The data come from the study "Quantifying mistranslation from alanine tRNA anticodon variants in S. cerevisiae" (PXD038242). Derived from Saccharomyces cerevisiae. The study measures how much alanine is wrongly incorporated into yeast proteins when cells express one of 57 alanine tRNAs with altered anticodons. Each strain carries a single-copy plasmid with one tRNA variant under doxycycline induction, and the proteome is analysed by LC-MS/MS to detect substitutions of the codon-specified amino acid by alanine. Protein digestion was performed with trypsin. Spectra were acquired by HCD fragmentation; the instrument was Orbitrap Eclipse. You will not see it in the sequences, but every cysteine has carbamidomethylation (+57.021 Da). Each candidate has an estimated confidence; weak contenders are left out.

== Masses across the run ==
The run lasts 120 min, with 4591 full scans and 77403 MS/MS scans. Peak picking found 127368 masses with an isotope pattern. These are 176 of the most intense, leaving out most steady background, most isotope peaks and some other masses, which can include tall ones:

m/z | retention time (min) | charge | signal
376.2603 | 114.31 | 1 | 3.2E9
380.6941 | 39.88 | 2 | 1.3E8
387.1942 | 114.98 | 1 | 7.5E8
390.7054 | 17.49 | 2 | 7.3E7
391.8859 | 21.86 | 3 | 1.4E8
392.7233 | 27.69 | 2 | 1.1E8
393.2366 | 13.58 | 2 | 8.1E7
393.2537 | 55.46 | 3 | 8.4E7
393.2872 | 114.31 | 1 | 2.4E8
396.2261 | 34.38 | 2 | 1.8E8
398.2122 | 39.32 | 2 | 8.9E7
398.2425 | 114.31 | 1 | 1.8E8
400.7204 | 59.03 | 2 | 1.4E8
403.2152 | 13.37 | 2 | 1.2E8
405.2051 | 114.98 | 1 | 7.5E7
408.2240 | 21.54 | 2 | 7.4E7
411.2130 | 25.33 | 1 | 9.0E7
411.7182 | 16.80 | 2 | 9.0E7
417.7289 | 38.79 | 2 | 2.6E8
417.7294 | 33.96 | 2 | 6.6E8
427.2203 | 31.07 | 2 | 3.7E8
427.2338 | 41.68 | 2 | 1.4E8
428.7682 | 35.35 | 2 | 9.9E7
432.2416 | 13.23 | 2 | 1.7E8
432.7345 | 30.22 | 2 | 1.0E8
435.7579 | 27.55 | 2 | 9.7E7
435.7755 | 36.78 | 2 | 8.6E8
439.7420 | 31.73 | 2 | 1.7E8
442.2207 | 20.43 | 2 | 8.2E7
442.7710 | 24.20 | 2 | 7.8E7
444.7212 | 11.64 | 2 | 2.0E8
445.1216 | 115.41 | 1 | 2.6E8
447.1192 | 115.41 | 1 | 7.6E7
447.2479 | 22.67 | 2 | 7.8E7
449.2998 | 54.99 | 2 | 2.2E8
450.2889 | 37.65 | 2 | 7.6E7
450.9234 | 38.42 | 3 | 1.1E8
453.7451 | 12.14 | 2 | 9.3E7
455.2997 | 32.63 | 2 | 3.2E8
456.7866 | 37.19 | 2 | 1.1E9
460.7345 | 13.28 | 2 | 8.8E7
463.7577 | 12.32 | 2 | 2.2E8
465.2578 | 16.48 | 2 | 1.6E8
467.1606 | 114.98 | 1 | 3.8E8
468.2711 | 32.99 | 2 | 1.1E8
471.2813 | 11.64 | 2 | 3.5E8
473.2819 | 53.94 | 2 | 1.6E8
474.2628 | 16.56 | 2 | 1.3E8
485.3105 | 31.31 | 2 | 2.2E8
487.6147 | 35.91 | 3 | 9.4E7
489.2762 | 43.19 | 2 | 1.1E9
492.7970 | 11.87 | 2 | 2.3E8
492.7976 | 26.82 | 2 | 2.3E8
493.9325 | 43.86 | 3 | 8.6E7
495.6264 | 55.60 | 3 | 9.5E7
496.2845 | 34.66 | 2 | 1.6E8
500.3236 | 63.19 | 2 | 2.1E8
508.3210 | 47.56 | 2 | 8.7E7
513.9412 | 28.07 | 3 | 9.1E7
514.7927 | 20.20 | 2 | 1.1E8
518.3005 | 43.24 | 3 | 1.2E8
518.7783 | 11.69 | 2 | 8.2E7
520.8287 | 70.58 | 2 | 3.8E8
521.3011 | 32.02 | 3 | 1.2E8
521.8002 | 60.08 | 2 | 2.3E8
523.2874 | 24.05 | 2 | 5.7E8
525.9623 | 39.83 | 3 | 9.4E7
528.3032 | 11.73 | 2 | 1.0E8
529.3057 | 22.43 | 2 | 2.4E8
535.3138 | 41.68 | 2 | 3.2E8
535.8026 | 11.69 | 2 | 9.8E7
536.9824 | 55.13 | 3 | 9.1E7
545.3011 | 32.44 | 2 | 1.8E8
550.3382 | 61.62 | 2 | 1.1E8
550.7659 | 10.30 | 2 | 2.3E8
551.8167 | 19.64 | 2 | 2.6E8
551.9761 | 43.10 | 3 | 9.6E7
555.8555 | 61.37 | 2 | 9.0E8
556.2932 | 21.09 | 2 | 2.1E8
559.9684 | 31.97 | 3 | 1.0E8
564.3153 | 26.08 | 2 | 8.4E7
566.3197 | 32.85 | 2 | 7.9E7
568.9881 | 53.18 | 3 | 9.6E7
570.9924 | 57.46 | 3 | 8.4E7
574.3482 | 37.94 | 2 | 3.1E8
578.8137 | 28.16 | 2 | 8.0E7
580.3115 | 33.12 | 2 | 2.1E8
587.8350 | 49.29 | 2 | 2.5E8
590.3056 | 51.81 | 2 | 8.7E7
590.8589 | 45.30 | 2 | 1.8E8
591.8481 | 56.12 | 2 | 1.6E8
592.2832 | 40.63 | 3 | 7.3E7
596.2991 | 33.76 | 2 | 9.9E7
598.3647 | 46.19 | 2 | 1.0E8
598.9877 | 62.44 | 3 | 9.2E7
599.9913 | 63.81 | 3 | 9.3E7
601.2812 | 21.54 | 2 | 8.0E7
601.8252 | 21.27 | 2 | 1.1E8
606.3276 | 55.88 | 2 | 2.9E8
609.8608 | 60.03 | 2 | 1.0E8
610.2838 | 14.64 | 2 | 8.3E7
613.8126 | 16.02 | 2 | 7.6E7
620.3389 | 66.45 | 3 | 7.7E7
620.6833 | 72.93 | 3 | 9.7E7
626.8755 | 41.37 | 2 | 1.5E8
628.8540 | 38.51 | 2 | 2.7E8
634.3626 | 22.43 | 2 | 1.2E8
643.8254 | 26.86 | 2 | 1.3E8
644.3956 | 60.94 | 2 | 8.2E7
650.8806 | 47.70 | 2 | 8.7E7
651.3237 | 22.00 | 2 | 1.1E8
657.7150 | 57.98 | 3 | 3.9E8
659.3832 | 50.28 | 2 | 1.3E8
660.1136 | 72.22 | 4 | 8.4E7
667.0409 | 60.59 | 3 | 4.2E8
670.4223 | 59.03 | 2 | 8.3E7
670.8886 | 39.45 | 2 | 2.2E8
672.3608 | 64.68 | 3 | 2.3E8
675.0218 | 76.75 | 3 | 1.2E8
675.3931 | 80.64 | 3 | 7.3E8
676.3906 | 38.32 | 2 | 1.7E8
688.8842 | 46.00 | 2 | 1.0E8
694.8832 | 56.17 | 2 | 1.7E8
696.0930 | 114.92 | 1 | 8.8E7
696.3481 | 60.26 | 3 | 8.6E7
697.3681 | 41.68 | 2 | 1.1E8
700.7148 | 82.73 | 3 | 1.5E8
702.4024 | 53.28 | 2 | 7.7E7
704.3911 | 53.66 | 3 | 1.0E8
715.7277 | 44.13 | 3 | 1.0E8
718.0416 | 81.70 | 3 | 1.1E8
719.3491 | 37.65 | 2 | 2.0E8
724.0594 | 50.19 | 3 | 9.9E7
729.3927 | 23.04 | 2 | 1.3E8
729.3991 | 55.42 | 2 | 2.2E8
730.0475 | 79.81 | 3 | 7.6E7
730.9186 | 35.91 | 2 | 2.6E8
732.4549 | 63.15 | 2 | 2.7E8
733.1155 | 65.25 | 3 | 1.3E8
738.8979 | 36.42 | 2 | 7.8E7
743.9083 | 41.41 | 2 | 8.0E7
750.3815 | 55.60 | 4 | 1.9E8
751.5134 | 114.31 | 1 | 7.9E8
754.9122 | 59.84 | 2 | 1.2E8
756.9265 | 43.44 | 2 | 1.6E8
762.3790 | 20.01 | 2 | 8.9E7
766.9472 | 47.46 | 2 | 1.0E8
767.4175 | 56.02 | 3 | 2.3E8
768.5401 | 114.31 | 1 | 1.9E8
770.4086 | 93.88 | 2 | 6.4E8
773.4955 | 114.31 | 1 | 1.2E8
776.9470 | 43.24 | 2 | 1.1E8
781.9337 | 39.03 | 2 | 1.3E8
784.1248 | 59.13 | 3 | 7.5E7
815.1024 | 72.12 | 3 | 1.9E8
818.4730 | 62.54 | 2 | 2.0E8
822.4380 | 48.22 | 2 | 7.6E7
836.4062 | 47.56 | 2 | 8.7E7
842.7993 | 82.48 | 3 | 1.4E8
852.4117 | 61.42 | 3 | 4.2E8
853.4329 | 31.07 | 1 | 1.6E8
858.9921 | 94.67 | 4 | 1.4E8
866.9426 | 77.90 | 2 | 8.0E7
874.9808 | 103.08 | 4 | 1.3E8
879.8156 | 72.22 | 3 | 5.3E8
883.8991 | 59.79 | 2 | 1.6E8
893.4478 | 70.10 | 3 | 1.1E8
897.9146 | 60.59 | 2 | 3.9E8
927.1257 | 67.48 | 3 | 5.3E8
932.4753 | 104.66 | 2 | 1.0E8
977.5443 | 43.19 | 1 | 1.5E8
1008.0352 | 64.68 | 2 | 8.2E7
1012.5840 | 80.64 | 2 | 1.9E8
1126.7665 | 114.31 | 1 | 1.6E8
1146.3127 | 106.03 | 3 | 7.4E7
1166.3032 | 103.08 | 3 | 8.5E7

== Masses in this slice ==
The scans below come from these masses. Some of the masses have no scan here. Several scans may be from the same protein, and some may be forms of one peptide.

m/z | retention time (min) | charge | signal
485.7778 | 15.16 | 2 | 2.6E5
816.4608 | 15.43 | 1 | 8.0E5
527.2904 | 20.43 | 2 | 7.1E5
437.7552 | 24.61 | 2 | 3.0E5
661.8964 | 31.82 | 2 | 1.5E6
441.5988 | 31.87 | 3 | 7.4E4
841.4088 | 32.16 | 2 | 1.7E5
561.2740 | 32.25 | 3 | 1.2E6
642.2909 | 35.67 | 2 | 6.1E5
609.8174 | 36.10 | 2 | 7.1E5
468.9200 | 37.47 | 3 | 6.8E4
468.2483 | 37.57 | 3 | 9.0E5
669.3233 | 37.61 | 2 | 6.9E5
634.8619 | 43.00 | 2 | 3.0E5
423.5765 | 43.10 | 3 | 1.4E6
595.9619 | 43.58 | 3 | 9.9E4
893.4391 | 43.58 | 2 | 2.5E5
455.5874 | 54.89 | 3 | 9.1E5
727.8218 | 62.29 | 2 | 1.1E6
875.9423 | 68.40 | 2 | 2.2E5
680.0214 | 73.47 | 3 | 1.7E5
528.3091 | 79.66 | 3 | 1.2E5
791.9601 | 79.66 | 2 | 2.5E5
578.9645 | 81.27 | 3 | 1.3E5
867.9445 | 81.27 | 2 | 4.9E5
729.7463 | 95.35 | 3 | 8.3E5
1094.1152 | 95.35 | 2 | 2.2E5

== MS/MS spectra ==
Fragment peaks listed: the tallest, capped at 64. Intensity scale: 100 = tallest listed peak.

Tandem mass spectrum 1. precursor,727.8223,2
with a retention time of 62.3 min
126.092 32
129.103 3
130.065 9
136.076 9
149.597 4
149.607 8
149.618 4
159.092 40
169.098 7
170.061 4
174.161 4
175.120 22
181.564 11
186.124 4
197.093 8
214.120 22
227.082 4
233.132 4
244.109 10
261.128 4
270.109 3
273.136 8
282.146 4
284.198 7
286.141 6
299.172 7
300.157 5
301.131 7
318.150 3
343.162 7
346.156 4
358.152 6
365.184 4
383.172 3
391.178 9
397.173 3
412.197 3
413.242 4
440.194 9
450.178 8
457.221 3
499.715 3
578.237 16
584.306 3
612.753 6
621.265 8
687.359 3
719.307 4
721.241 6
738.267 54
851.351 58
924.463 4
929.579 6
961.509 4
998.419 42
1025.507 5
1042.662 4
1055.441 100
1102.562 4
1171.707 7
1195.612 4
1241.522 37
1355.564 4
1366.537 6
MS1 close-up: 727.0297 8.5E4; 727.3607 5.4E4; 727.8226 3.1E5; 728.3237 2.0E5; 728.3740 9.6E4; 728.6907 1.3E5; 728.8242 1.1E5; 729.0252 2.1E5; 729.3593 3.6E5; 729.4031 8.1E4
Labelled peaks:
  175.120 y1+ +R
  450.178 y3+ +CD
  578.237 y4+ +Q
  738.267 y5+ +C
  851.351 y6+ +L
  998.419 y7+ +F
  499.715 y7++
  1055.441 y8+ +G
  1241.522 y9+ +W
  621.265 y9++
  1355.564 y10+ +N
  214.120 b2+ +VN
  457.221 b4+ +WG
  721.241 y5-NH3+
  612.753 y9-NH3++
  197.093 b2-NH3+
  383.172 b3-NH3+
  440.194 b4-NH3+
  186.124 a2+
  719.307 p-NH3++
  244.109 internal WG
  273.136 internal NW-CO
  301.131 internal NW
  358.152 internal NWG
  391.178 internal WGF
  159.092 imm W
Leading candidate: VNWGFLCQCDR 99%
From: Histone-lysine N-methyltransferase SET5 (SET5, P38890)

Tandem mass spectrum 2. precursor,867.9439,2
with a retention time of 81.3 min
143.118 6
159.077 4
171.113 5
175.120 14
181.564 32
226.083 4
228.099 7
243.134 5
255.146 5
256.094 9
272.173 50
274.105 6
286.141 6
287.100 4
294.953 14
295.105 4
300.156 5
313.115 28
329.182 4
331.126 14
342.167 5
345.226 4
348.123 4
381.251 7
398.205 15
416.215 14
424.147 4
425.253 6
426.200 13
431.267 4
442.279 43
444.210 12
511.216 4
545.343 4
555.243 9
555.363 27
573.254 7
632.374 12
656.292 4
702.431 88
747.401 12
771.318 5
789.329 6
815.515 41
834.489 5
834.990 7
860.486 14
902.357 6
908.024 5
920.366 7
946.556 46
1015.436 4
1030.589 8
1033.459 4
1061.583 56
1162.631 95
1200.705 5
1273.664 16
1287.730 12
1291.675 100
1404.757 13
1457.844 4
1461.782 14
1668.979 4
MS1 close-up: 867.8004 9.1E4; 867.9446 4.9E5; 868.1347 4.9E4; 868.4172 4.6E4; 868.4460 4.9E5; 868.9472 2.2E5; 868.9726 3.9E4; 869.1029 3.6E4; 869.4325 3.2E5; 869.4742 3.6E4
Labelled peaks:
  175.120 y1+ +R
  272.173 y2+ +P
  442.279 y3+ +K(ac)
  555.363 y4+ +L
  702.431 y5+ +F
  815.515 y6+ +I
  946.556 y7+ +M
  1061.583 y8+ +D
  1162.631 y9+ +T
  1291.675 y10+ +E
  1404.757 y11+ +L
  1461.782 y12+ +G
  274.105 b3+ +DGT
  331.126 b4+ +G
  444.210 b5+ +L
  573.254 b6+ +E
  789.329 b8+ +TD
  920.366 b9+ +M
  1033.459 b10+ +I
  255.146 y2-NH3+
  425.253 y3-NH3+
  1273.664 y10-H2O+
  256.094 b3-H2O+
  313.115 b4-H2O+
  426.200 b5-H2O+
  555.243 b6-H2O+
  656.292 b7-H2O+
  771.318 b8-H2O+
  902.357 b9-H2O+
  1015.436 b10-H2O+
  416.215 a5+
  159.077 internal GT
  171.113 internal GL
  243.134 internal LE
  300.156 internal GLE
  329.182 internal GTGL
  348.123 internal TDM
  381.251 internal LK(ac)P
  431.267 internal FLK(ac)
  143.118 imm K(ac)
Leading candidate: DGTGLETDMIFLK(ac)PR 99%
From: Nuclear polyadenylated RNA-binding protein 3 (NAB3, P38996)

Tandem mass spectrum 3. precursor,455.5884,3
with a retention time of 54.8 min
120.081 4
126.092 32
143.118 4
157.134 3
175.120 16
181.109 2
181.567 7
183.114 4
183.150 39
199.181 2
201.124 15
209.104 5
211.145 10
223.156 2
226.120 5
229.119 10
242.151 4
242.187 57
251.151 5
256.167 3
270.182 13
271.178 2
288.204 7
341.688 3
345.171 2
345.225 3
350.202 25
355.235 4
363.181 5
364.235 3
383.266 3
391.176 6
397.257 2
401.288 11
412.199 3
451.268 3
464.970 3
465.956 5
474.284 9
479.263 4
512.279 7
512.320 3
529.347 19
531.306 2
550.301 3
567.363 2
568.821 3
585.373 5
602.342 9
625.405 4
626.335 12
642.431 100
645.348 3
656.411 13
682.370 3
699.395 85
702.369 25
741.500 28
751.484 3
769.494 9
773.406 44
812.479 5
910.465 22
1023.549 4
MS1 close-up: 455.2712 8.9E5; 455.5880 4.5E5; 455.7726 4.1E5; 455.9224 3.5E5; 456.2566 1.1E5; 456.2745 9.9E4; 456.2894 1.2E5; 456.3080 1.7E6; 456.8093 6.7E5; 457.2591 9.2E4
Labelled peaks:
  175.120 y1+ +R
  345.225 y2+ +K(ac)
  531.306 y3+ +W
  645.348 y4+ +N
  702.369 y5+ +G
  773.406 y6+ +A
  910.465 y7+ +H
  1023.549 y8+ +L
  512.279 y8++
  568.821 y9++ +I
  626.335 y10++ +D
  229.119 b2+ +ID
  201.124 a2+
  364.235 internal ILH
  479.263 internal DILH
  126.092 imm K(ac)-NH3
  143.118 imm K(ac)
Leading candidate: IDILHAGNWK(ac)R 99%
From: Histone-lysine N-methyltransferase SET5 (SET5, P38890)

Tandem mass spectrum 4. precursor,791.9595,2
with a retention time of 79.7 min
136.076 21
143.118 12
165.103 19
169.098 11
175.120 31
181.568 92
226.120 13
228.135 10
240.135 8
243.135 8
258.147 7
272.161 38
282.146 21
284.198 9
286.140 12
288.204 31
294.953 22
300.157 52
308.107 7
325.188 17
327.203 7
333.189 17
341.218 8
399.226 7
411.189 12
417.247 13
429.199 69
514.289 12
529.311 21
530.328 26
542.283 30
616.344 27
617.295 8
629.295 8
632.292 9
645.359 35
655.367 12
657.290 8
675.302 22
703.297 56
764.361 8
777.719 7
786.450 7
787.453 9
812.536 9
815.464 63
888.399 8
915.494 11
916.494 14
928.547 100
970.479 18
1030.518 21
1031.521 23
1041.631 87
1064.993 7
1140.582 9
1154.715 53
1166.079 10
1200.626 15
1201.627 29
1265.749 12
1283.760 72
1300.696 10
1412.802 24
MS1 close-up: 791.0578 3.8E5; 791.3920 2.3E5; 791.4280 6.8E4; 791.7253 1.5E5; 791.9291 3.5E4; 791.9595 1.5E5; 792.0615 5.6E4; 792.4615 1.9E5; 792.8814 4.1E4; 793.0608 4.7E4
Labelled peaks:
  175.120 y1+ +R
  288.204 y2+ +I
  417.247 y3+ +E
  530.328 y4+ +L
  645.359 y5+ +D
  815.464 y6+ +K(ac)
  928.547 y7+ +L
  1041.631 y8+ +L
  1154.715 y9+ +L
  1283.760 y10+ +E
  1412.802 y11+ +E
  300.157 b2+ +K(ac)E
  429.199 b3+ +E
  542.283 b4+ +L
  655.367 b5+ +L
  1265.749 y10-H2O+
  282.146 b2-H2O+
  411.189 b3-H2O+
  143.118 a1+
  272.161 a2+
  514.289 a4+
  243.135 internal EL
  258.147 internal K(ac)D-CO
  284.198 internal LK(ac)
  286.140 internal K(ac)D
  399.226 internal LK(ac)D
Leading candidate: K(ac)EELLLK(ac)DLEIR 90%
From: Mediator of RNA polymerase II transcription subunit 15 (GAL11, P19659)

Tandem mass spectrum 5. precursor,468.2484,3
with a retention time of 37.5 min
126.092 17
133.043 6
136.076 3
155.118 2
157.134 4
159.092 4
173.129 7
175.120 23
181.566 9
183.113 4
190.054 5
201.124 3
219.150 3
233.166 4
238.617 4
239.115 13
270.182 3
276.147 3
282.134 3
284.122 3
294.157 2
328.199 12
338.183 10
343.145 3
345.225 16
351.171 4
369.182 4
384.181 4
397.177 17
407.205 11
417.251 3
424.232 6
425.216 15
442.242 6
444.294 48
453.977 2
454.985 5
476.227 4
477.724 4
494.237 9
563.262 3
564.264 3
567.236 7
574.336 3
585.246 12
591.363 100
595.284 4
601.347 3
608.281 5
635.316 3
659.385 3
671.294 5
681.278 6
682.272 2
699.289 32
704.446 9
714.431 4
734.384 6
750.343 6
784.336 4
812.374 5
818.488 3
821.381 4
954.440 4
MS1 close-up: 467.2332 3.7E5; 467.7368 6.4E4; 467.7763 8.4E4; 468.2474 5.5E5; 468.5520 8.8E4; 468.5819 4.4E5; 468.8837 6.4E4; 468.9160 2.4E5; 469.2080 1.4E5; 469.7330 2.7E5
Labelled peaks:
  175.120 y1+ +R
  345.225 y2+ +K(ac)
  444.294 y3+ +V
  591.363 y4+ +F
  704.446 y5+ +I
  818.488 y6+ +N
  239.115 b2+ +HT
  338.183 b3+ +V
  425.216 b4+ +S
  585.246 b5+ +C
  699.289 b6+ +N
  812.374 b7+ +I
  328.199 y2-NH3+
  574.336 y4-NH3+
  407.205 b4-H2O+
  567.236 b5-H2O+
  284.122 b5-H2O++
  681.278 b6-H2O+
  671.294 a6+
  173.129 internal TV-CO
  183.113 internal TV-H2O
  201.124 internal TV
  270.182 internal VK(ac)
  417.251 internal FVK(ac)
  126.092 imm K(ac)-NH3
  133.043 imm C(cam)
Leading candidate: HTVSCNIFVK(ac)R 99%
From: Nuclear polyadenylated RNA-binding protein 3 (NAB3, P38996)

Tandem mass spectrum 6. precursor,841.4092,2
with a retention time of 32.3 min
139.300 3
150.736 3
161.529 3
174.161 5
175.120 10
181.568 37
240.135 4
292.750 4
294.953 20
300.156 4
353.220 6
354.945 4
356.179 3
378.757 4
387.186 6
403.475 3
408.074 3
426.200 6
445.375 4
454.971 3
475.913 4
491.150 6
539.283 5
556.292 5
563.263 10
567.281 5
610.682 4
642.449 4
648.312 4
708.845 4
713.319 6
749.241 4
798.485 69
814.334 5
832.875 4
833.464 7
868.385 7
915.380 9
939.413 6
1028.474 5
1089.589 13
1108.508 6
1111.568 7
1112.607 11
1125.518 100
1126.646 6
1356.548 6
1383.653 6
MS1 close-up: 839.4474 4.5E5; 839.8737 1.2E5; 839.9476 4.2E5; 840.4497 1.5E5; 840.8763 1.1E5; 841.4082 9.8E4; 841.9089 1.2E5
Labelled peaks:
  175.120 y1+ +R
  814.334 y6+
  915.380 y7+ +T
  1028.474 y8+ +I
  1125.518 y9+ +P
  563.263 y9++
  648.312 y10++ +K(ac)
  300.156 b3+ +ADL
  387.186 b4+ +S
  1108.508 y9-NH3+
  539.283 b5-H2O+
Leading candidate: ADLSK(ac)PITEEEHDR 99%
From: Nuclear polyadenylated RNA-binding protein 3 (NAB3, P38996)

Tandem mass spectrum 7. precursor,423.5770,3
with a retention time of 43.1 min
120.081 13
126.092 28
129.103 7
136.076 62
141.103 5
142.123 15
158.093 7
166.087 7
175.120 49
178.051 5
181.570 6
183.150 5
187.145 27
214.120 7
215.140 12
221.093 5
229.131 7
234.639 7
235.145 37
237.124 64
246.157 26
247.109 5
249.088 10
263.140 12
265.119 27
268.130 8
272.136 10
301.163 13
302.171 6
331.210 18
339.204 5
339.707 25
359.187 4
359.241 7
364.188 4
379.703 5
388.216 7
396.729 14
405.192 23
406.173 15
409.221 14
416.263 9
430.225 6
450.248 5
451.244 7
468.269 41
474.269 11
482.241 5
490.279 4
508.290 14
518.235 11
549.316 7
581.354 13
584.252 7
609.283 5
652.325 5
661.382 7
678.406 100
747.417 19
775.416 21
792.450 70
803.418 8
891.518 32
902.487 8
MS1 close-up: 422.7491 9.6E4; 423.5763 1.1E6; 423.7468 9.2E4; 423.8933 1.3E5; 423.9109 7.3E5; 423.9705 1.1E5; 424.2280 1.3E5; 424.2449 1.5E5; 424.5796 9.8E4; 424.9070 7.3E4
Labelled peaks:
  175.120 y1+ +R
  331.210 y3+ +GV
  468.269 y4+ +H
  234.639 y4++
  581.354 y5+ +L
  678.406 y6+ +P
  339.707 y6++
  792.450 y7+ +N
  396.729 y7++
  891.518 y8+ +V
  215.140 b2+ +IT
  158.093 y1-NH3+
  451.244 y4-NH3+
  661.382 y6-NH3+
  388.216 y7-NH3++
  187.145 a2+
  214.120 internal VN
  235.145 internal YV-CO
  237.124 internal TY-CO
  247.109 internal TY-H2O
  263.140 internal YV
  265.119 internal TY
  364.188 internal TYV
  136.076 imm Y
Leading candidate: ITYVNPLHGVR 99%
From: Histone-lysine N-methyltransferase SET5 (SET5, P38890)

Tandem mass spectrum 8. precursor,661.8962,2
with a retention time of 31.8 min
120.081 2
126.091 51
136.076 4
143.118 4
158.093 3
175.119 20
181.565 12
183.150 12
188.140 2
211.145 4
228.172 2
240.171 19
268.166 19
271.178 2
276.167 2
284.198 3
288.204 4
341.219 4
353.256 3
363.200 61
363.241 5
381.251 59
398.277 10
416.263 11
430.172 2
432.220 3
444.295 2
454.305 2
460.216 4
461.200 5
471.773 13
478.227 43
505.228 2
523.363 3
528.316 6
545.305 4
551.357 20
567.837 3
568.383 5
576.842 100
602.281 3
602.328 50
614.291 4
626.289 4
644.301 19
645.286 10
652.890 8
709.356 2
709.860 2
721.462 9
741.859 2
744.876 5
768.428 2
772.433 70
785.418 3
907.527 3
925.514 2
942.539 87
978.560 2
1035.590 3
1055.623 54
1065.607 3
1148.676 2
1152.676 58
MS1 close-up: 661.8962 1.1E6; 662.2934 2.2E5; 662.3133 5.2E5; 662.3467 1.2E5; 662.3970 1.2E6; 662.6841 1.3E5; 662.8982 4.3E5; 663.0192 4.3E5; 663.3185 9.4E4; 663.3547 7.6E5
Labelled peaks:
  175.119 y1+ +R
  288.204 y2+ +I
  416.263 y3+ +Q
  545.305 y4+ +E
  602.328 y5+ +G
  772.433 y6+ +K(ac)
  942.539 y7+ +K(ac)
  471.773 y7++
  1055.623 y8+ +I
  528.316 y8++
  1152.676 y9+ +P
  576.842 y9++
  268.166 b2+ +K(ac)P
  381.251 b3+ +I
  551.357 b4+ +K(ac)
  721.462 b5+ +K(ac)
  907.527 b7+ +GE
  1035.590 b8+ +Q
  1148.676 b9+ +I
  158.093 y1-NH3+
  271.178 y2-NH3+
  925.514 y7-NH3+
  567.837 y9-H2O++
  363.241 b3-H2O+
  143.118 a1+
  240.171 a2+
  353.256 a3+
  523.363 a4+
  652.890 p-H2O++
  183.150 internal PI-CO
  211.145 internal PI
  284.198 internal IK(ac)
  341.219 internal K(ac)K(ac)
  454.305 internal IK(ac)K(ac)
  126.091 imm K(ac)-NH3
Leading candidate: K(ac)PIK(ac)K(ac)GEQIR 90%
From: Histone-lysine N-methyltransferase SET5 (SET5, P38890)

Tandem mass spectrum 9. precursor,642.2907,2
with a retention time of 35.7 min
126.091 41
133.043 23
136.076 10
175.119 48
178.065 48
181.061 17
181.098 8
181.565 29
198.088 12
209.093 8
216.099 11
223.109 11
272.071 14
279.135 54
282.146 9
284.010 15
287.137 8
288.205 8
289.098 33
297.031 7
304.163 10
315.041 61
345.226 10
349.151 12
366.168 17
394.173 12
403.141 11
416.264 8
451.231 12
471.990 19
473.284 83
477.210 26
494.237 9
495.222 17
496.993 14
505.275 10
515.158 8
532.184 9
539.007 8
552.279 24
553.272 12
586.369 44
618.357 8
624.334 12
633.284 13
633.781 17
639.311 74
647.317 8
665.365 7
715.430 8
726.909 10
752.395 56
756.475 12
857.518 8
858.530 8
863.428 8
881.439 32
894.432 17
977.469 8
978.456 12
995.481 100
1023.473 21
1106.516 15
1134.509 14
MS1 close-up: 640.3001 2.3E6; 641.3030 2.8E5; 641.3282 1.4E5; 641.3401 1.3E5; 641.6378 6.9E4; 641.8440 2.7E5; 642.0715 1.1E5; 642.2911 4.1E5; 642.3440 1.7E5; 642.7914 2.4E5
Labelled peaks:
  175.119 y1+ +R
  304.163 y2+ +E
  451.231 y3+ +F
  552.279 y4+ +T
  639.311 y5+ +S
  752.395 y6+ +L
  881.439 y7+ +E
  995.481 y8+ +N
  289.098 b2+ +CQ
  403.141 b3+ +N
  532.184 b4+ +E
  287.137 y2-NH3+
  863.428 y7-H2O+
  977.469 y8-H2O+
  978.456 y8-NH3+
  1106.516 y9-NH3+
  553.272 y9-H2O++
  272.071 b2-NH3+
  515.158 b4-NH3+
  133.043 a1+
  633.284 p-H2O++
  633.781 p-NH3++
Leading candidate: CQNELSTFER 99%
From: Histone-lysine N-methyltransferase SET5 (SET5, P38890)

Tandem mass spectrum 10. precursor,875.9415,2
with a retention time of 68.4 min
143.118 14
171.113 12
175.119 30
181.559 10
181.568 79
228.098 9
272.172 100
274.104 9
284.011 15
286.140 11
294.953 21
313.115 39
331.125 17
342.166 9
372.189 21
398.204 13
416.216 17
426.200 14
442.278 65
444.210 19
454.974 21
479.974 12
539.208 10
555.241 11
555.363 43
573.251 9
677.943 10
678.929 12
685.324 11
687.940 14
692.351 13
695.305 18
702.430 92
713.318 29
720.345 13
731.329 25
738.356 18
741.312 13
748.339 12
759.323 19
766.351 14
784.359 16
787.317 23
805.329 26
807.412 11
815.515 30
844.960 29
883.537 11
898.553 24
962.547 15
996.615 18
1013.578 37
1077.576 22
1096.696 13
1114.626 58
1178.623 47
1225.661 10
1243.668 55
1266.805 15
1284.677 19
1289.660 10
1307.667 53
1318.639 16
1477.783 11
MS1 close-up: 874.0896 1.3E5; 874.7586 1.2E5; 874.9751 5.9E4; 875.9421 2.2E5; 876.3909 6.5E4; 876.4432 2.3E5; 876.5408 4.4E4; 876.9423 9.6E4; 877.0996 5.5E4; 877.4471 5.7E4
Relative to scan 2, the neutral mass is about 16.00 Da heavier. The peaks in common include scan 2's b5+, b6+, y1+, y2+, y3+, y4+, y5+ and y6+. Shifted by that mass: scan 2's y7+ to 962.547, y8+ to 1077.576, y9+ to 1178.623, y10+ to 1307.667, y12+ to 1477.783.
Labelled peaks:
  175.119 y1+ +R
  272.172 y2+ +P
  442.278 y3+ +K(ac)
  555.363 y4+ +L
  702.430 y5+ +F
  815.515 y6+ +I
  962.547 y7+ +M(ox)
  1077.576 y8+ +D
  1178.623 y9+ +T
  1307.667 y10+ +E
  1477.783 y12+ +GL
  274.104 b3+ +DGT
  331.125 b4+ +G
  444.210 b5+ +L
  573.251 b6+ +E
  898.553 y7-CH4SO+
  1013.578 y8-CH4SO+
  1114.626 y9-CH4SO+
  1243.668 y10-CH4SO+
  1289.660 y10-H2O+
  313.115 b4-H2O+
  426.200 b5-H2O+
  555.241 b6-H2O+
  416.216 a5+
  171.113 internal GL
  143.118 imm K(ac)
Leading candidate: DGTGLETDM(ox)IFLK(ac)PR 99%
From: Nuclear polyadenylated RNA-binding protein 3 (NAB3, P38996)

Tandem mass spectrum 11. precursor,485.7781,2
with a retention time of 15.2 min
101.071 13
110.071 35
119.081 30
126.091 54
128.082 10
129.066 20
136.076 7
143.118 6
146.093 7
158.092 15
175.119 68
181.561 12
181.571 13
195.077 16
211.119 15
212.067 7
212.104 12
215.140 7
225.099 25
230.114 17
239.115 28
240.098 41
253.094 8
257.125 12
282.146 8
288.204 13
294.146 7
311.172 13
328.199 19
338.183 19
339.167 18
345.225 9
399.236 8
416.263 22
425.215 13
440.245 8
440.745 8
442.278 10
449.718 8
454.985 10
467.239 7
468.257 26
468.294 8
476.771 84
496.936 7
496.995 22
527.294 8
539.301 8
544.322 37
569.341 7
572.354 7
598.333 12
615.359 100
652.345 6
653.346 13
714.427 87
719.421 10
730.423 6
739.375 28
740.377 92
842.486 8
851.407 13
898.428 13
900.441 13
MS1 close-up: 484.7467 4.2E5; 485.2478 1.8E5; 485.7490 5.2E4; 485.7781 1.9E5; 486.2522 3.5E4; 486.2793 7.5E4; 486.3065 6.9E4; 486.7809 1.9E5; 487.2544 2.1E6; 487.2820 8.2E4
Labelled peaks:
  175.119 y1+ +R
  288.204 y2+ +L
  416.263 y3+ +Q
  544.322 y4+ +Q
  615.359 y5+ +A
  714.427 y6+ +V
  842.486 y7+ +Q
  257.125 b2+ +QQ
  158.092 y1-NH3+
  399.236 y3-NH3+
  527.294 y4-NH3+
  598.333 y5-NH3+
  239.115 b2-H2O+
  240.098 b2-NH3+
  338.183 b3-H2O+
  339.167 b3-NH3+
  101.071 a1+
  328.199 a3+
  476.771 p-H2O++
Leading candidate: QQVAQQLR 99%
From: Mediator of RNA polymerase II transcription subunit 15 (GAL11, P19659)

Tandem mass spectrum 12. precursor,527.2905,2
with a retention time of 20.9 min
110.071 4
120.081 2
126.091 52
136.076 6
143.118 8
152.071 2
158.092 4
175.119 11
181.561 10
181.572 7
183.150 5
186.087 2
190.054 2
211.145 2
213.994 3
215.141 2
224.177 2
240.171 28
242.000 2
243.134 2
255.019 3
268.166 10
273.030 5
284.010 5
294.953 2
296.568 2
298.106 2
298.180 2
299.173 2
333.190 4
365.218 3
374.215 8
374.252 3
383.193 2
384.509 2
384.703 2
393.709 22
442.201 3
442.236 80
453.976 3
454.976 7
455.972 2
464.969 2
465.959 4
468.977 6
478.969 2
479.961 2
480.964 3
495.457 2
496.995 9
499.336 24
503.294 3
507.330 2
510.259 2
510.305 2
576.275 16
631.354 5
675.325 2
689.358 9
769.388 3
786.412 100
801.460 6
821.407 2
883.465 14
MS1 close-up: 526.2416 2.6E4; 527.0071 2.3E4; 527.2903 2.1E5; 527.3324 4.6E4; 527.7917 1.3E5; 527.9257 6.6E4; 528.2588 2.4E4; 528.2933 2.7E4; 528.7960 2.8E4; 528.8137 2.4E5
Labelled peaks:
  175.119 y1+ +R
  374.215 y3+ +AQ
  576.275 y5+ +SD
  689.358 y6+ +L
  786.412 y7+ +P
  393.709 y7++
  883.465 y8+ +P
  442.236 y8++
  268.166 b2+ +K(ac)P
  365.218 b3+ +P
  158.092 y1-NH3+
  769.388 y7-NH3+
  384.703 y7-H2O++
  143.118 a1+
  240.171 a2+
  183.150 internal PL-CO
  211.145 internal PL
  510.259 internal PPLSD
  126.091 imm K(ac)-NH3
Leading candidate: K(ac)PPLSDAQR 99%
From: Nuclear polyadenylated RNA-binding protein 3 (NAB3, P38996)

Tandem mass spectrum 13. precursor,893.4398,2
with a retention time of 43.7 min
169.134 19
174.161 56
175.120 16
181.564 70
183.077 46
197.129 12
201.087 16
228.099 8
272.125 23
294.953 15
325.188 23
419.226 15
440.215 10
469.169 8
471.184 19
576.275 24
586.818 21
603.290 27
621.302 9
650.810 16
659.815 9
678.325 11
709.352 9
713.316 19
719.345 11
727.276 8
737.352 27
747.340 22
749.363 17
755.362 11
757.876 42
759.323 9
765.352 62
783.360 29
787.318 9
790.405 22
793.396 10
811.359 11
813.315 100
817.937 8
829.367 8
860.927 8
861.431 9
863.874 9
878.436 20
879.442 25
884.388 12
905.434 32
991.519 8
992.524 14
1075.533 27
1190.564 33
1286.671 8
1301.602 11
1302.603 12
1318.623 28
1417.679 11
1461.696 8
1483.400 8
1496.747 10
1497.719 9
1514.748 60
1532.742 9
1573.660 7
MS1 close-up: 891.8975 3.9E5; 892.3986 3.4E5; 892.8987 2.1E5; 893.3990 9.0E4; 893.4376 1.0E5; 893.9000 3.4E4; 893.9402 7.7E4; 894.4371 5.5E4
Labelled peaks:
  175.120 y1+ +R
  576.275 y5+
  790.405 y7+ +TL
  905.434 y8+ +D
  1075.533 y9+ +K(ac)
  1190.564 y10+ +D
  1318.623 y11+ +Q
  659.815 y11++
  709.352 y12++ +V
  1514.748 y13+ +P
  757.876 y13++
  793.396 y14++ +A
  201.087 b2+ +(ac)-SA
  272.125 b3+ +A
  1301.602 y11-NH3+
  650.810 y11-H2O++
  1496.747 y13-H2O+
  1497.719 y13-NH3+
  749.363 y13-NH3++
  183.077 b2-H2O+
  325.188 internal PVQ
  440.215 internal PVQD
  1302.603 y11-NH3+ isotope
Leading candidate: (ac)-SAAPVQDK(ac)DTLSNAER 99%
From: Mediator of RNA polymerase II transcription subunit 15 (GAL11, P19659)

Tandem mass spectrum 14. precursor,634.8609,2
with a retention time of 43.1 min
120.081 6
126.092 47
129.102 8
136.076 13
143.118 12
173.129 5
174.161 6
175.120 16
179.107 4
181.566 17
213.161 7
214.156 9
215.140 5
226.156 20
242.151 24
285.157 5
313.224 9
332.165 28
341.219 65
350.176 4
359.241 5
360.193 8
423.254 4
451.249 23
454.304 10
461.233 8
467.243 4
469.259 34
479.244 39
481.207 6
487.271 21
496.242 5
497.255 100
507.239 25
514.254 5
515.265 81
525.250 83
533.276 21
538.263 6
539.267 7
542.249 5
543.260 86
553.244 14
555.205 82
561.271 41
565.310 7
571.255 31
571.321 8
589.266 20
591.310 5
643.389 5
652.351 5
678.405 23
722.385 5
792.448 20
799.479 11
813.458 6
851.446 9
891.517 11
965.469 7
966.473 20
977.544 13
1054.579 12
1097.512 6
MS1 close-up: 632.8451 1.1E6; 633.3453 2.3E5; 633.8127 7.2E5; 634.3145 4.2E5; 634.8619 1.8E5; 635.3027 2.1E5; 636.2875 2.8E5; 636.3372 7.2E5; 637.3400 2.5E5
Same neutral mass as scan 7, in a different charge state and at about the same time. Recurring here: scan 7's b2+, y1+, y6+, y7+ and y8+.
Labelled peaks:
  175.120 y1+ +R
  678.405 y6+
  792.448 y7+ +N
  891.517 y8+ +V
  1054.579 y9+ +Y
  215.140 b2+ +IT
  591.310 b5+ +YVN
  360.193 b3-H2O+
  136.076 imm Y
Leading candidate: ITYVNPLHGVR 90%
From: Histone-lysine N-methyltransferase SET5 (SET5, P38890)

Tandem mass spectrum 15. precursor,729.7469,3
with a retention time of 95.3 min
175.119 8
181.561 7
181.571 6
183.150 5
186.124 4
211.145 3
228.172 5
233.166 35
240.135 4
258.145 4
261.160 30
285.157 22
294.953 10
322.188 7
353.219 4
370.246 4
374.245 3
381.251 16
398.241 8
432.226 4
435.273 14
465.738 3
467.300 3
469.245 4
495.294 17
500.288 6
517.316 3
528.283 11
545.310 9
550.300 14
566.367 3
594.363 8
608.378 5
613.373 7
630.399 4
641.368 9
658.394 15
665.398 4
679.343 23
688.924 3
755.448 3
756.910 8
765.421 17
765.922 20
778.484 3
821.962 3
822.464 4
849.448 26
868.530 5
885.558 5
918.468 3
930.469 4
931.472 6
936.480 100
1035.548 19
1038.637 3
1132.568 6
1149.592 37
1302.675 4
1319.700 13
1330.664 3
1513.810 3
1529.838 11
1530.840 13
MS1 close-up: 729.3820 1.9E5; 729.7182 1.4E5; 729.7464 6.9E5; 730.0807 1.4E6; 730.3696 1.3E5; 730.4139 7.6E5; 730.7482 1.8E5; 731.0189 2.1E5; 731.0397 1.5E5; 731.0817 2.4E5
Labelled peaks:
  175.119 y1+ +R
  322.188 y2+ +F
  435.273 y3+ +L
  550.300 y4+ +D
  679.343 y5+ +E
  849.448 y6+ +K(ac)
  936.480 y7+ +S
  1035.548 y8+ +V
  1149.592 y9+ +N
  1319.700 y10+ +K(ac)
  1529.838 y12+ +PL
  765.421 y12++
  821.962 y13++ +L
  261.160 b2+ +LF
  374.245 b3+ +I
  545.310 b5+ +GN
  658.394 b6+ +L
  755.448 b7+ +P
  868.530 b8+ +L
  1038.637 b9+ +K(ac)
  918.468 y7-H2O+
  1132.568 y9-NH3+
  1302.675 y10-NH3+
  756.910 y12-NH3++
  528.283 b5-NH3+
  641.368 b6-NH3+
  233.166 a2+
  517.316 a5+
  630.399 a6+
  183.150 internal LP-CO
  211.145 internal LP
  240.135 internal SK(ac)-H2O
  258.145 internal SK(ac)
  285.157 internal K(ac)N
  381.251 internal PLK(ac)
  398.241 internal LK(ac)N
  432.226 internal FIGN
  495.294 internal PLK(ac)N
  594.363 internal PLK(ac)NV
  765.922 y12++ isotope
  822.464 y13++ isotope
  1530.840 y12+ isotope
Leading candidate: LFIGNLPLK(ac)NVSK(ac)EDLFR 90%
From: Nuclear polyadenylated RNA-binding protein 3 (NAB3, P38996)

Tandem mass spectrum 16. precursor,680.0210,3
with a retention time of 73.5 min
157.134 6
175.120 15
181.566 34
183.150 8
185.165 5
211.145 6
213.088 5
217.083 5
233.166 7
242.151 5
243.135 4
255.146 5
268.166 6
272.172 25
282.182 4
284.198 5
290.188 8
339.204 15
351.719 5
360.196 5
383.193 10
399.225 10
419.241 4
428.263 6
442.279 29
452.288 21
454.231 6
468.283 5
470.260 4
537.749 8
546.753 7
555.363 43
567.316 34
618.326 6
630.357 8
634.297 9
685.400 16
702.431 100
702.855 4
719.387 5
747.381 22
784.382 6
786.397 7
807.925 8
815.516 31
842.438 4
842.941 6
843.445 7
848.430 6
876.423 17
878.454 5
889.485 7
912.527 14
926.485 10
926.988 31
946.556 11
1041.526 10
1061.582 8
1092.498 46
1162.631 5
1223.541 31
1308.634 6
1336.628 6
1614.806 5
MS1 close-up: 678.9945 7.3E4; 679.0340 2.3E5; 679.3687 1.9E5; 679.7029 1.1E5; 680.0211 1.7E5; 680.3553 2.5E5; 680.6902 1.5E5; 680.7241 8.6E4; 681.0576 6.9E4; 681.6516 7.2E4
Against scan 2, this peptide measures about 303.17 Da heavier. Recurring here: scan 2's y2+, y3+, y4+, y5+, y6+, y7+, y8+ and y9+. Moved by the same mass: scan 2's b4+ to 634.297 (b6+ here), b5+ to 747.381 (b7+ here), b6+ to 876.423 (b8+ here), b8+ to 1092.498 (b10+ here), b9+ to 1223.541 (b11+ here).
Labelled peaks:
  175.120 y1+ +R
  272.172 y2+ +P
  442.279 y3+ +K(ac)
  555.363 y4+ +L
  702.431 y5+ +F
  351.719 y5++
  815.516 y6+ +I
  946.556 y7+ +M
  1061.582 y8+ +D
  1162.631 y9+ +T
  634.297 b6+
  747.381 b7+ +L
  876.423 b8+ +E
  1092.498 b10+ +TD
  546.753 b10++
  1223.541 b11+ +M
  1336.628 b12+ +I
  255.146 y2-NH3+
  685.400 y5-NH3+
  537.749 b10-H2O++
  719.387 a7+
  848.430 a8+
  1308.634 a12+
  217.083 internal TD
  243.135 internal LE
  268.166 internal K(ac)P
  284.198 internal LK(ac)
Leading candidate: FRDGTGLETDMIFLK(ac)PR 99%
From: Nuclear polyadenylated RNA-binding protein 3 (NAB3, P38996)

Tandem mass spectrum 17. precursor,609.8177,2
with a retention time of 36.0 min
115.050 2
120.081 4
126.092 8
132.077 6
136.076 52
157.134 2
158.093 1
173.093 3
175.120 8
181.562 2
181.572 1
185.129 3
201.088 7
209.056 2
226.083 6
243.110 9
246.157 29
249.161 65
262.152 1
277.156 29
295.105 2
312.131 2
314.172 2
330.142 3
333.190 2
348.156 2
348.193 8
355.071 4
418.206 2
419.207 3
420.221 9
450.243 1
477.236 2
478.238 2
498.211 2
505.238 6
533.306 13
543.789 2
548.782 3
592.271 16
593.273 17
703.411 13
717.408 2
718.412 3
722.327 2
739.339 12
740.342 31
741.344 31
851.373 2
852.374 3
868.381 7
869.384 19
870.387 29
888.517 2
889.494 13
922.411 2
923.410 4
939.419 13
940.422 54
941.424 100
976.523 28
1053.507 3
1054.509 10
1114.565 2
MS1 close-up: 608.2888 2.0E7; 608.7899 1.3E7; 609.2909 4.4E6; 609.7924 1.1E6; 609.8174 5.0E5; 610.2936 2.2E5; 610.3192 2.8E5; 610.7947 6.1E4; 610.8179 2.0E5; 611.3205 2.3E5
Labelled peaks:
  175.120 y1+ +R
  262.152 y2+ +S
  333.190 y3+ +A
  420.221 y4+ +S
  533.306 y5+ +L
  703.411 y6+ +K(ac)
  889.494 y7+ +W
  976.523 y8+ +S
  243.110 b2+ +NQ
  330.142 b3+ +S
  158.093 y1-NH3+
  543.789 y9-H2O++
  226.083 b2-NH3+
  312.131 b3-H2O+
  498.211 b4-H2O+
  126.092 imm K(ac)-NH3
Leading candidate: NQSWK(ac)LSASR 99%
From: Histone-lysine N-methyltransferase SET5 (SET5, P38890)

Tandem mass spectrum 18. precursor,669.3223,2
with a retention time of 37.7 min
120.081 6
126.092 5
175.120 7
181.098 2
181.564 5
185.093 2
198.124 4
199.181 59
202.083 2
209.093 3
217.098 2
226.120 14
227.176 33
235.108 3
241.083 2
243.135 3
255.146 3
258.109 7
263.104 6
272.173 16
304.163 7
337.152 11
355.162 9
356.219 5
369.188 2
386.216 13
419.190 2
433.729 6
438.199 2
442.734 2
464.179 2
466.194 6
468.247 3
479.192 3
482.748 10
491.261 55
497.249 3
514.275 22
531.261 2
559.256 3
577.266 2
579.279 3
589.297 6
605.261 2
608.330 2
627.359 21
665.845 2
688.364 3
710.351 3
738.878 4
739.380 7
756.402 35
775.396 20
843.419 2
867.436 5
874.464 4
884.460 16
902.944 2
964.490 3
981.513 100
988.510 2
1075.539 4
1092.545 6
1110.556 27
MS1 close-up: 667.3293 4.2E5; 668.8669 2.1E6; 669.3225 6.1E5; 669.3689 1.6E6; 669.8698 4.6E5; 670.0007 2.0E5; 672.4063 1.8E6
Labelled peaks:
  175.120 y1+ +R
  304.163 y2+ +E
  419.190 y3+ +D
  589.297 y5+ +AV
  688.364 y6+ +V
  775.396 y7+ +S
  874.464 y8+ +V
  988.510 y9+ +N
  1075.539 y10+ +S
  263.104 b2+ +FD
  464.179 b4+ +SN
  235.108 a2+
  120.081 imm F
Leading candidate: FDSNVSVAVDER 90%
From: Histone-lysine N-methyltransferase SET5 (SET5, P38890)
Probable co-eluting peptide: LIEPQEIQNPR [z=2] - b2+ 227.176, y2+ 272.173, b3+ 356.219, y3+ 386.216, y4+ 514.275, y5+ 627.359, y6+ 756.402, y7+ 884.460, y8+ 981.513, y9+ 1110.556

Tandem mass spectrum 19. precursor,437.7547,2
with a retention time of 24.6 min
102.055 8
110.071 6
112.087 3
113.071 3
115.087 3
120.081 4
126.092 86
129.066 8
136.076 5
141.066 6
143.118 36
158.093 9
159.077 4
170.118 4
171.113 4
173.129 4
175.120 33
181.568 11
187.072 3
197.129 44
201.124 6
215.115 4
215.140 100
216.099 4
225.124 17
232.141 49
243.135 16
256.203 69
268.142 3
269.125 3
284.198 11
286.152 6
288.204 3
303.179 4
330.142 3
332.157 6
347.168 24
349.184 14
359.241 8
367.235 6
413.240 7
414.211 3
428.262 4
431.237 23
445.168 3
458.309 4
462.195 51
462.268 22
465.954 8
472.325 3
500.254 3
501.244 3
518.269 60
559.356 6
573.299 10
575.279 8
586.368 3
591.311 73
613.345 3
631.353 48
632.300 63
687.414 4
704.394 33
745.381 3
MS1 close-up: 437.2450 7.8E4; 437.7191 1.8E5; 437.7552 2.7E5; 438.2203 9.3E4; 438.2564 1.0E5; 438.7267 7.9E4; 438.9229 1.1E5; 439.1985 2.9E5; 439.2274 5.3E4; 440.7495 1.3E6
Labelled peaks:
  175.120 y1+ +R
  349.184 y3+ +SS
  462.268 y4+ +I
  591.311 y5+ +E
  704.394 y6+ +L
  284.198 b2+ +K(ac)L
  413.240 b3+ +E
  158.093 y1-NH3+
  332.157 y3-NH3+
  573.299 y5-H2O+
  143.118 a1+
  256.203 a2+
  102.055 imm E
  112.087 imm R-NH3
  126.092 imm K(ac)-NH3
Leading candidate: K(ac)LEISSR 98%
From: Mediator of RNA polymerase II transcription subunit 15 (GAL11, P19659)
Probable co-eluting peptide: ELGIDDGR [z=2] - y2+ 232.141, b2+ 243.135, y3+ 347.168, y4+ 462.195, y5+ 575.279, y6+ 632.300, y7+ 745.381

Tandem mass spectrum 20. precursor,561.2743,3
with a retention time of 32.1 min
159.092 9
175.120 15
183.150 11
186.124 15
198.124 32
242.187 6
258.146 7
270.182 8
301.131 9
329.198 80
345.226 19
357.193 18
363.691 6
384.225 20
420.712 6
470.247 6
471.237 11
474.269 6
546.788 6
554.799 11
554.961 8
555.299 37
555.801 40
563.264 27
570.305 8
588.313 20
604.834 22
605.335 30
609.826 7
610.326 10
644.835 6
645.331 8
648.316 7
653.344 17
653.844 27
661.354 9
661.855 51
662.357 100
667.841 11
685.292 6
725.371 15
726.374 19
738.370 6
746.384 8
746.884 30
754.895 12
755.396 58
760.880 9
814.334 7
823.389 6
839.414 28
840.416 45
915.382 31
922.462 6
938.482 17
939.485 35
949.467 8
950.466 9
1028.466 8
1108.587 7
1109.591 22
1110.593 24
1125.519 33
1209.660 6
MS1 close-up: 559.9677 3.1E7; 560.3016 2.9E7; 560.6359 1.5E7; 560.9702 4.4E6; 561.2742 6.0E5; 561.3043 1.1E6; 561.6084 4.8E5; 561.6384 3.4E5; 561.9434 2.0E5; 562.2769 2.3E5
Same neutral mass as scan 6, in a different charge state and at about the same time. Recurring here: scan 6's y1+, y6+, y7+, y8+, y9+, y9++ and y10++.
Labelled peaks:
  175.120 y1+ +R
  685.292 y5+
  814.334 y6+ +E
  915.382 y7+ +T
  1028.466 y8+ +I
  1125.519 y9+ +P
  563.264 y9++
  648.316 y10++ +K(ac)
Leading candidate: ADLSK(ac)PITEEEHDR 90%
From: Nuclear polyadenylated RNA-binding protein 3 (NAB3, P38996)

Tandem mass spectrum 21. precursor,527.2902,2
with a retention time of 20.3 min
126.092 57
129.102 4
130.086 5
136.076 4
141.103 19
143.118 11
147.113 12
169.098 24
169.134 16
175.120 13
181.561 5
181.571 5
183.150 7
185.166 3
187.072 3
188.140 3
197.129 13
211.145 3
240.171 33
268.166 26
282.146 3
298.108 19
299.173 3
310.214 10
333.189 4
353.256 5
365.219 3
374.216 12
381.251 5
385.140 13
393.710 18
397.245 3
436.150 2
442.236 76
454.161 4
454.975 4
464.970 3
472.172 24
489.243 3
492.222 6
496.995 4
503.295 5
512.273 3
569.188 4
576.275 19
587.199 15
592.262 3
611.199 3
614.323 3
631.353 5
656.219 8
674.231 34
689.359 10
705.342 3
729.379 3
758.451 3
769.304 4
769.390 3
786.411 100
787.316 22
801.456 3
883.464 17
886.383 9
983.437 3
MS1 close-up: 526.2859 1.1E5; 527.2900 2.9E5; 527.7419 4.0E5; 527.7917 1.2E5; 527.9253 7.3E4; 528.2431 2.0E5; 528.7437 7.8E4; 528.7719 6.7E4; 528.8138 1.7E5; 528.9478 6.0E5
Same precursor as scan 12. The peaks in common include that scan's y1+, y3+, y5+, y6+, y7+, y7++, y8+ and y8++.
Labelled peaks:
  175.120 y1+ +R
  374.216 y3+ +AQ
  489.243 y4+ +D
  576.275 y5+ +S
  689.359 y6+ +L
  786.411 y7+ +P
  393.710 y7++
  883.464 y8+ +P
  442.236 y8++
  268.166 b2+ +K(ac)P
  365.219 b3+ +P
  769.390 y7-NH3+
  143.118 a1+
  240.171 a2+
  183.150 internal PL-CO
  187.072 internal DA
  211.145 internal PL
  126.092 imm K(ac)-NH3
Leading candidate: K(ac)PPLSDAQR 99%
From: Nuclear polyadenylated RNA-binding protein 3 (NAB3, P38996)

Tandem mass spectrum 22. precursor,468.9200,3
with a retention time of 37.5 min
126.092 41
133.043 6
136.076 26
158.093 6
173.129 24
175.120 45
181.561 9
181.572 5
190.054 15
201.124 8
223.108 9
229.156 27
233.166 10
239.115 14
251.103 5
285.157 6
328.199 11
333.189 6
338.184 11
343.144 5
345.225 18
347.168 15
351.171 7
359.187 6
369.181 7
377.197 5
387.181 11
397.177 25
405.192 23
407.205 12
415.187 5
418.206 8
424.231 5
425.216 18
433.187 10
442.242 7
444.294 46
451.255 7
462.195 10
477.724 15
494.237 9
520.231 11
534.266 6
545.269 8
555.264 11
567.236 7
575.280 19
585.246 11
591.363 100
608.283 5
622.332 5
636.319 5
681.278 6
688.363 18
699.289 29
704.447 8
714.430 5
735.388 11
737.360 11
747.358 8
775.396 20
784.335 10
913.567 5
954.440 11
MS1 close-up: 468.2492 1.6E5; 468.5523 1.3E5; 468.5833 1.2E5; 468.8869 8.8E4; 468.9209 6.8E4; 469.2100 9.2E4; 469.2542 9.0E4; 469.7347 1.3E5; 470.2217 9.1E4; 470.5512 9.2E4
Labelled peaks:
  175.120 y1+ +R
  345.225 y2+ +K(ac)
  444.294 y3+ +V
  591.363 y4+ +F
  704.447 y5+ +I
  239.115 b2+ +HT
  338.184 b3+ +V
  425.216 b4+ +S
  585.246 b5+ +C
  699.289 b6+ +N
  158.093 y1-NH3+
  328.199 y2-NH3+
  407.205 b4-H2O+
  567.236 b5-H2O+
  681.278 b6-H2O+
  126.092 imm K(ac)-NH3
  133.043 imm C(cam)
Leading candidate: HTVSCNIFVK(ac)R selected as M+2 99%
From: Nuclear polyadenylated RNA-binding protein 3 (NAB3, P38996)

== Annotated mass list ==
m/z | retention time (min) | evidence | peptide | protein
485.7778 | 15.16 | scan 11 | QQVAQQLR | GAL11
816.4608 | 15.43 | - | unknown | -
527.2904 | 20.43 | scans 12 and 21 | K(ac)PPLSDAQR | NAB3
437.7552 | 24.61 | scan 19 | K(ac)LEISSR | GAL11
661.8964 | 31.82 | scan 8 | K(ac)PIK(ac)K(ac)GEQIR | SET5
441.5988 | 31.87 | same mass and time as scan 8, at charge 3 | K(ac)PIK(ac)K(ac)GEQIR | SET5
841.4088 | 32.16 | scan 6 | ADLSK(ac)PITEEEHDR | NAB3
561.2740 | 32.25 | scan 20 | ADLSK(ac)PITEEEHDR | NAB3
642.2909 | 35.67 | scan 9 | CQNELSTFER | SET5
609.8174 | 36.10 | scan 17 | NQSWK(ac)LSASR | SET5
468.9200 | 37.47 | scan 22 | HTVSCNIFVK(ac)R selected as M+2 | NAB3
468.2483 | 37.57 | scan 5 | HTVSCNIFVK(ac)R | NAB3
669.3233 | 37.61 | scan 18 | FDSNVSVAVDER | SET5
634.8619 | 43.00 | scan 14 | ITYVNPLHGVR | SET5
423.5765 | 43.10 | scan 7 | ITYVNPLHGVR | SET5
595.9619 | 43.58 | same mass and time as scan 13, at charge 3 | (ac)-SAAPVQDK(ac)DTLSNAER | GAL11
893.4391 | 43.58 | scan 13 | (ac)-SAAPVQDK(ac)DTLSNAER | GAL11
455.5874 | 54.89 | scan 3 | IDILHAGNWK(ac)R | SET5
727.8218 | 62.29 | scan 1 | VNWGFLCQCDR | SET5
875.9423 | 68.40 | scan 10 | DGTGLETDM(ox)IFLK(ac)PR | NAB3
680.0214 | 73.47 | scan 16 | FRDGTGLETDMIFLK(ac)PR | NAB3
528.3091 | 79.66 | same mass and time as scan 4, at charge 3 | K(ac)EELLLK(ac)DLEIR | GAL11
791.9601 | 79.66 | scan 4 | K(ac)EELLLK(ac)DLEIR | GAL11
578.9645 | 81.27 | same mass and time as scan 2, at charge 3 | DGTGLETDMIFLK(ac)PR | NAB3
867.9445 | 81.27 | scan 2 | DGTGLETDMIFLK(ac)PR | NAB3
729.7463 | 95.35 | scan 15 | LFIGNLPLK(ac)NVSK(ac)EDLFR | NAB3
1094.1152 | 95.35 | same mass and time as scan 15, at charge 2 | LFIGNLPLK(ac)NVSK(ac)EDLFR | NAB3

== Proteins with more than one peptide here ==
- Scans 1, 3, 7, 8, 9, 14, 17 and 18: 7 peptides of Histone-lysine N-methyltransferase SET5 (SET5, P38890). These scans cover residues 68-77, 218-228, 390-410, 418-438 and 515-526 of its 526 residues.
- Scans 2, 5, 6, 10, 12, 15, 16, 20, 21 and 22: 6 peptides of Nuclear polyadenylated RNA-binding protein 3 (NAB3, P38996). These scans cover residues 281-289, 296-309, 332-349, 450-460 and 474-490 of its 802 residues.
- Scans 4, 11, 13 and 19: 4 peptides of Mediator of RNA polymerase II transcription subunit 15 (GAL11, P19659). These scans cover residues 2-17, 138-145 and 850-868 of its 1081 residues.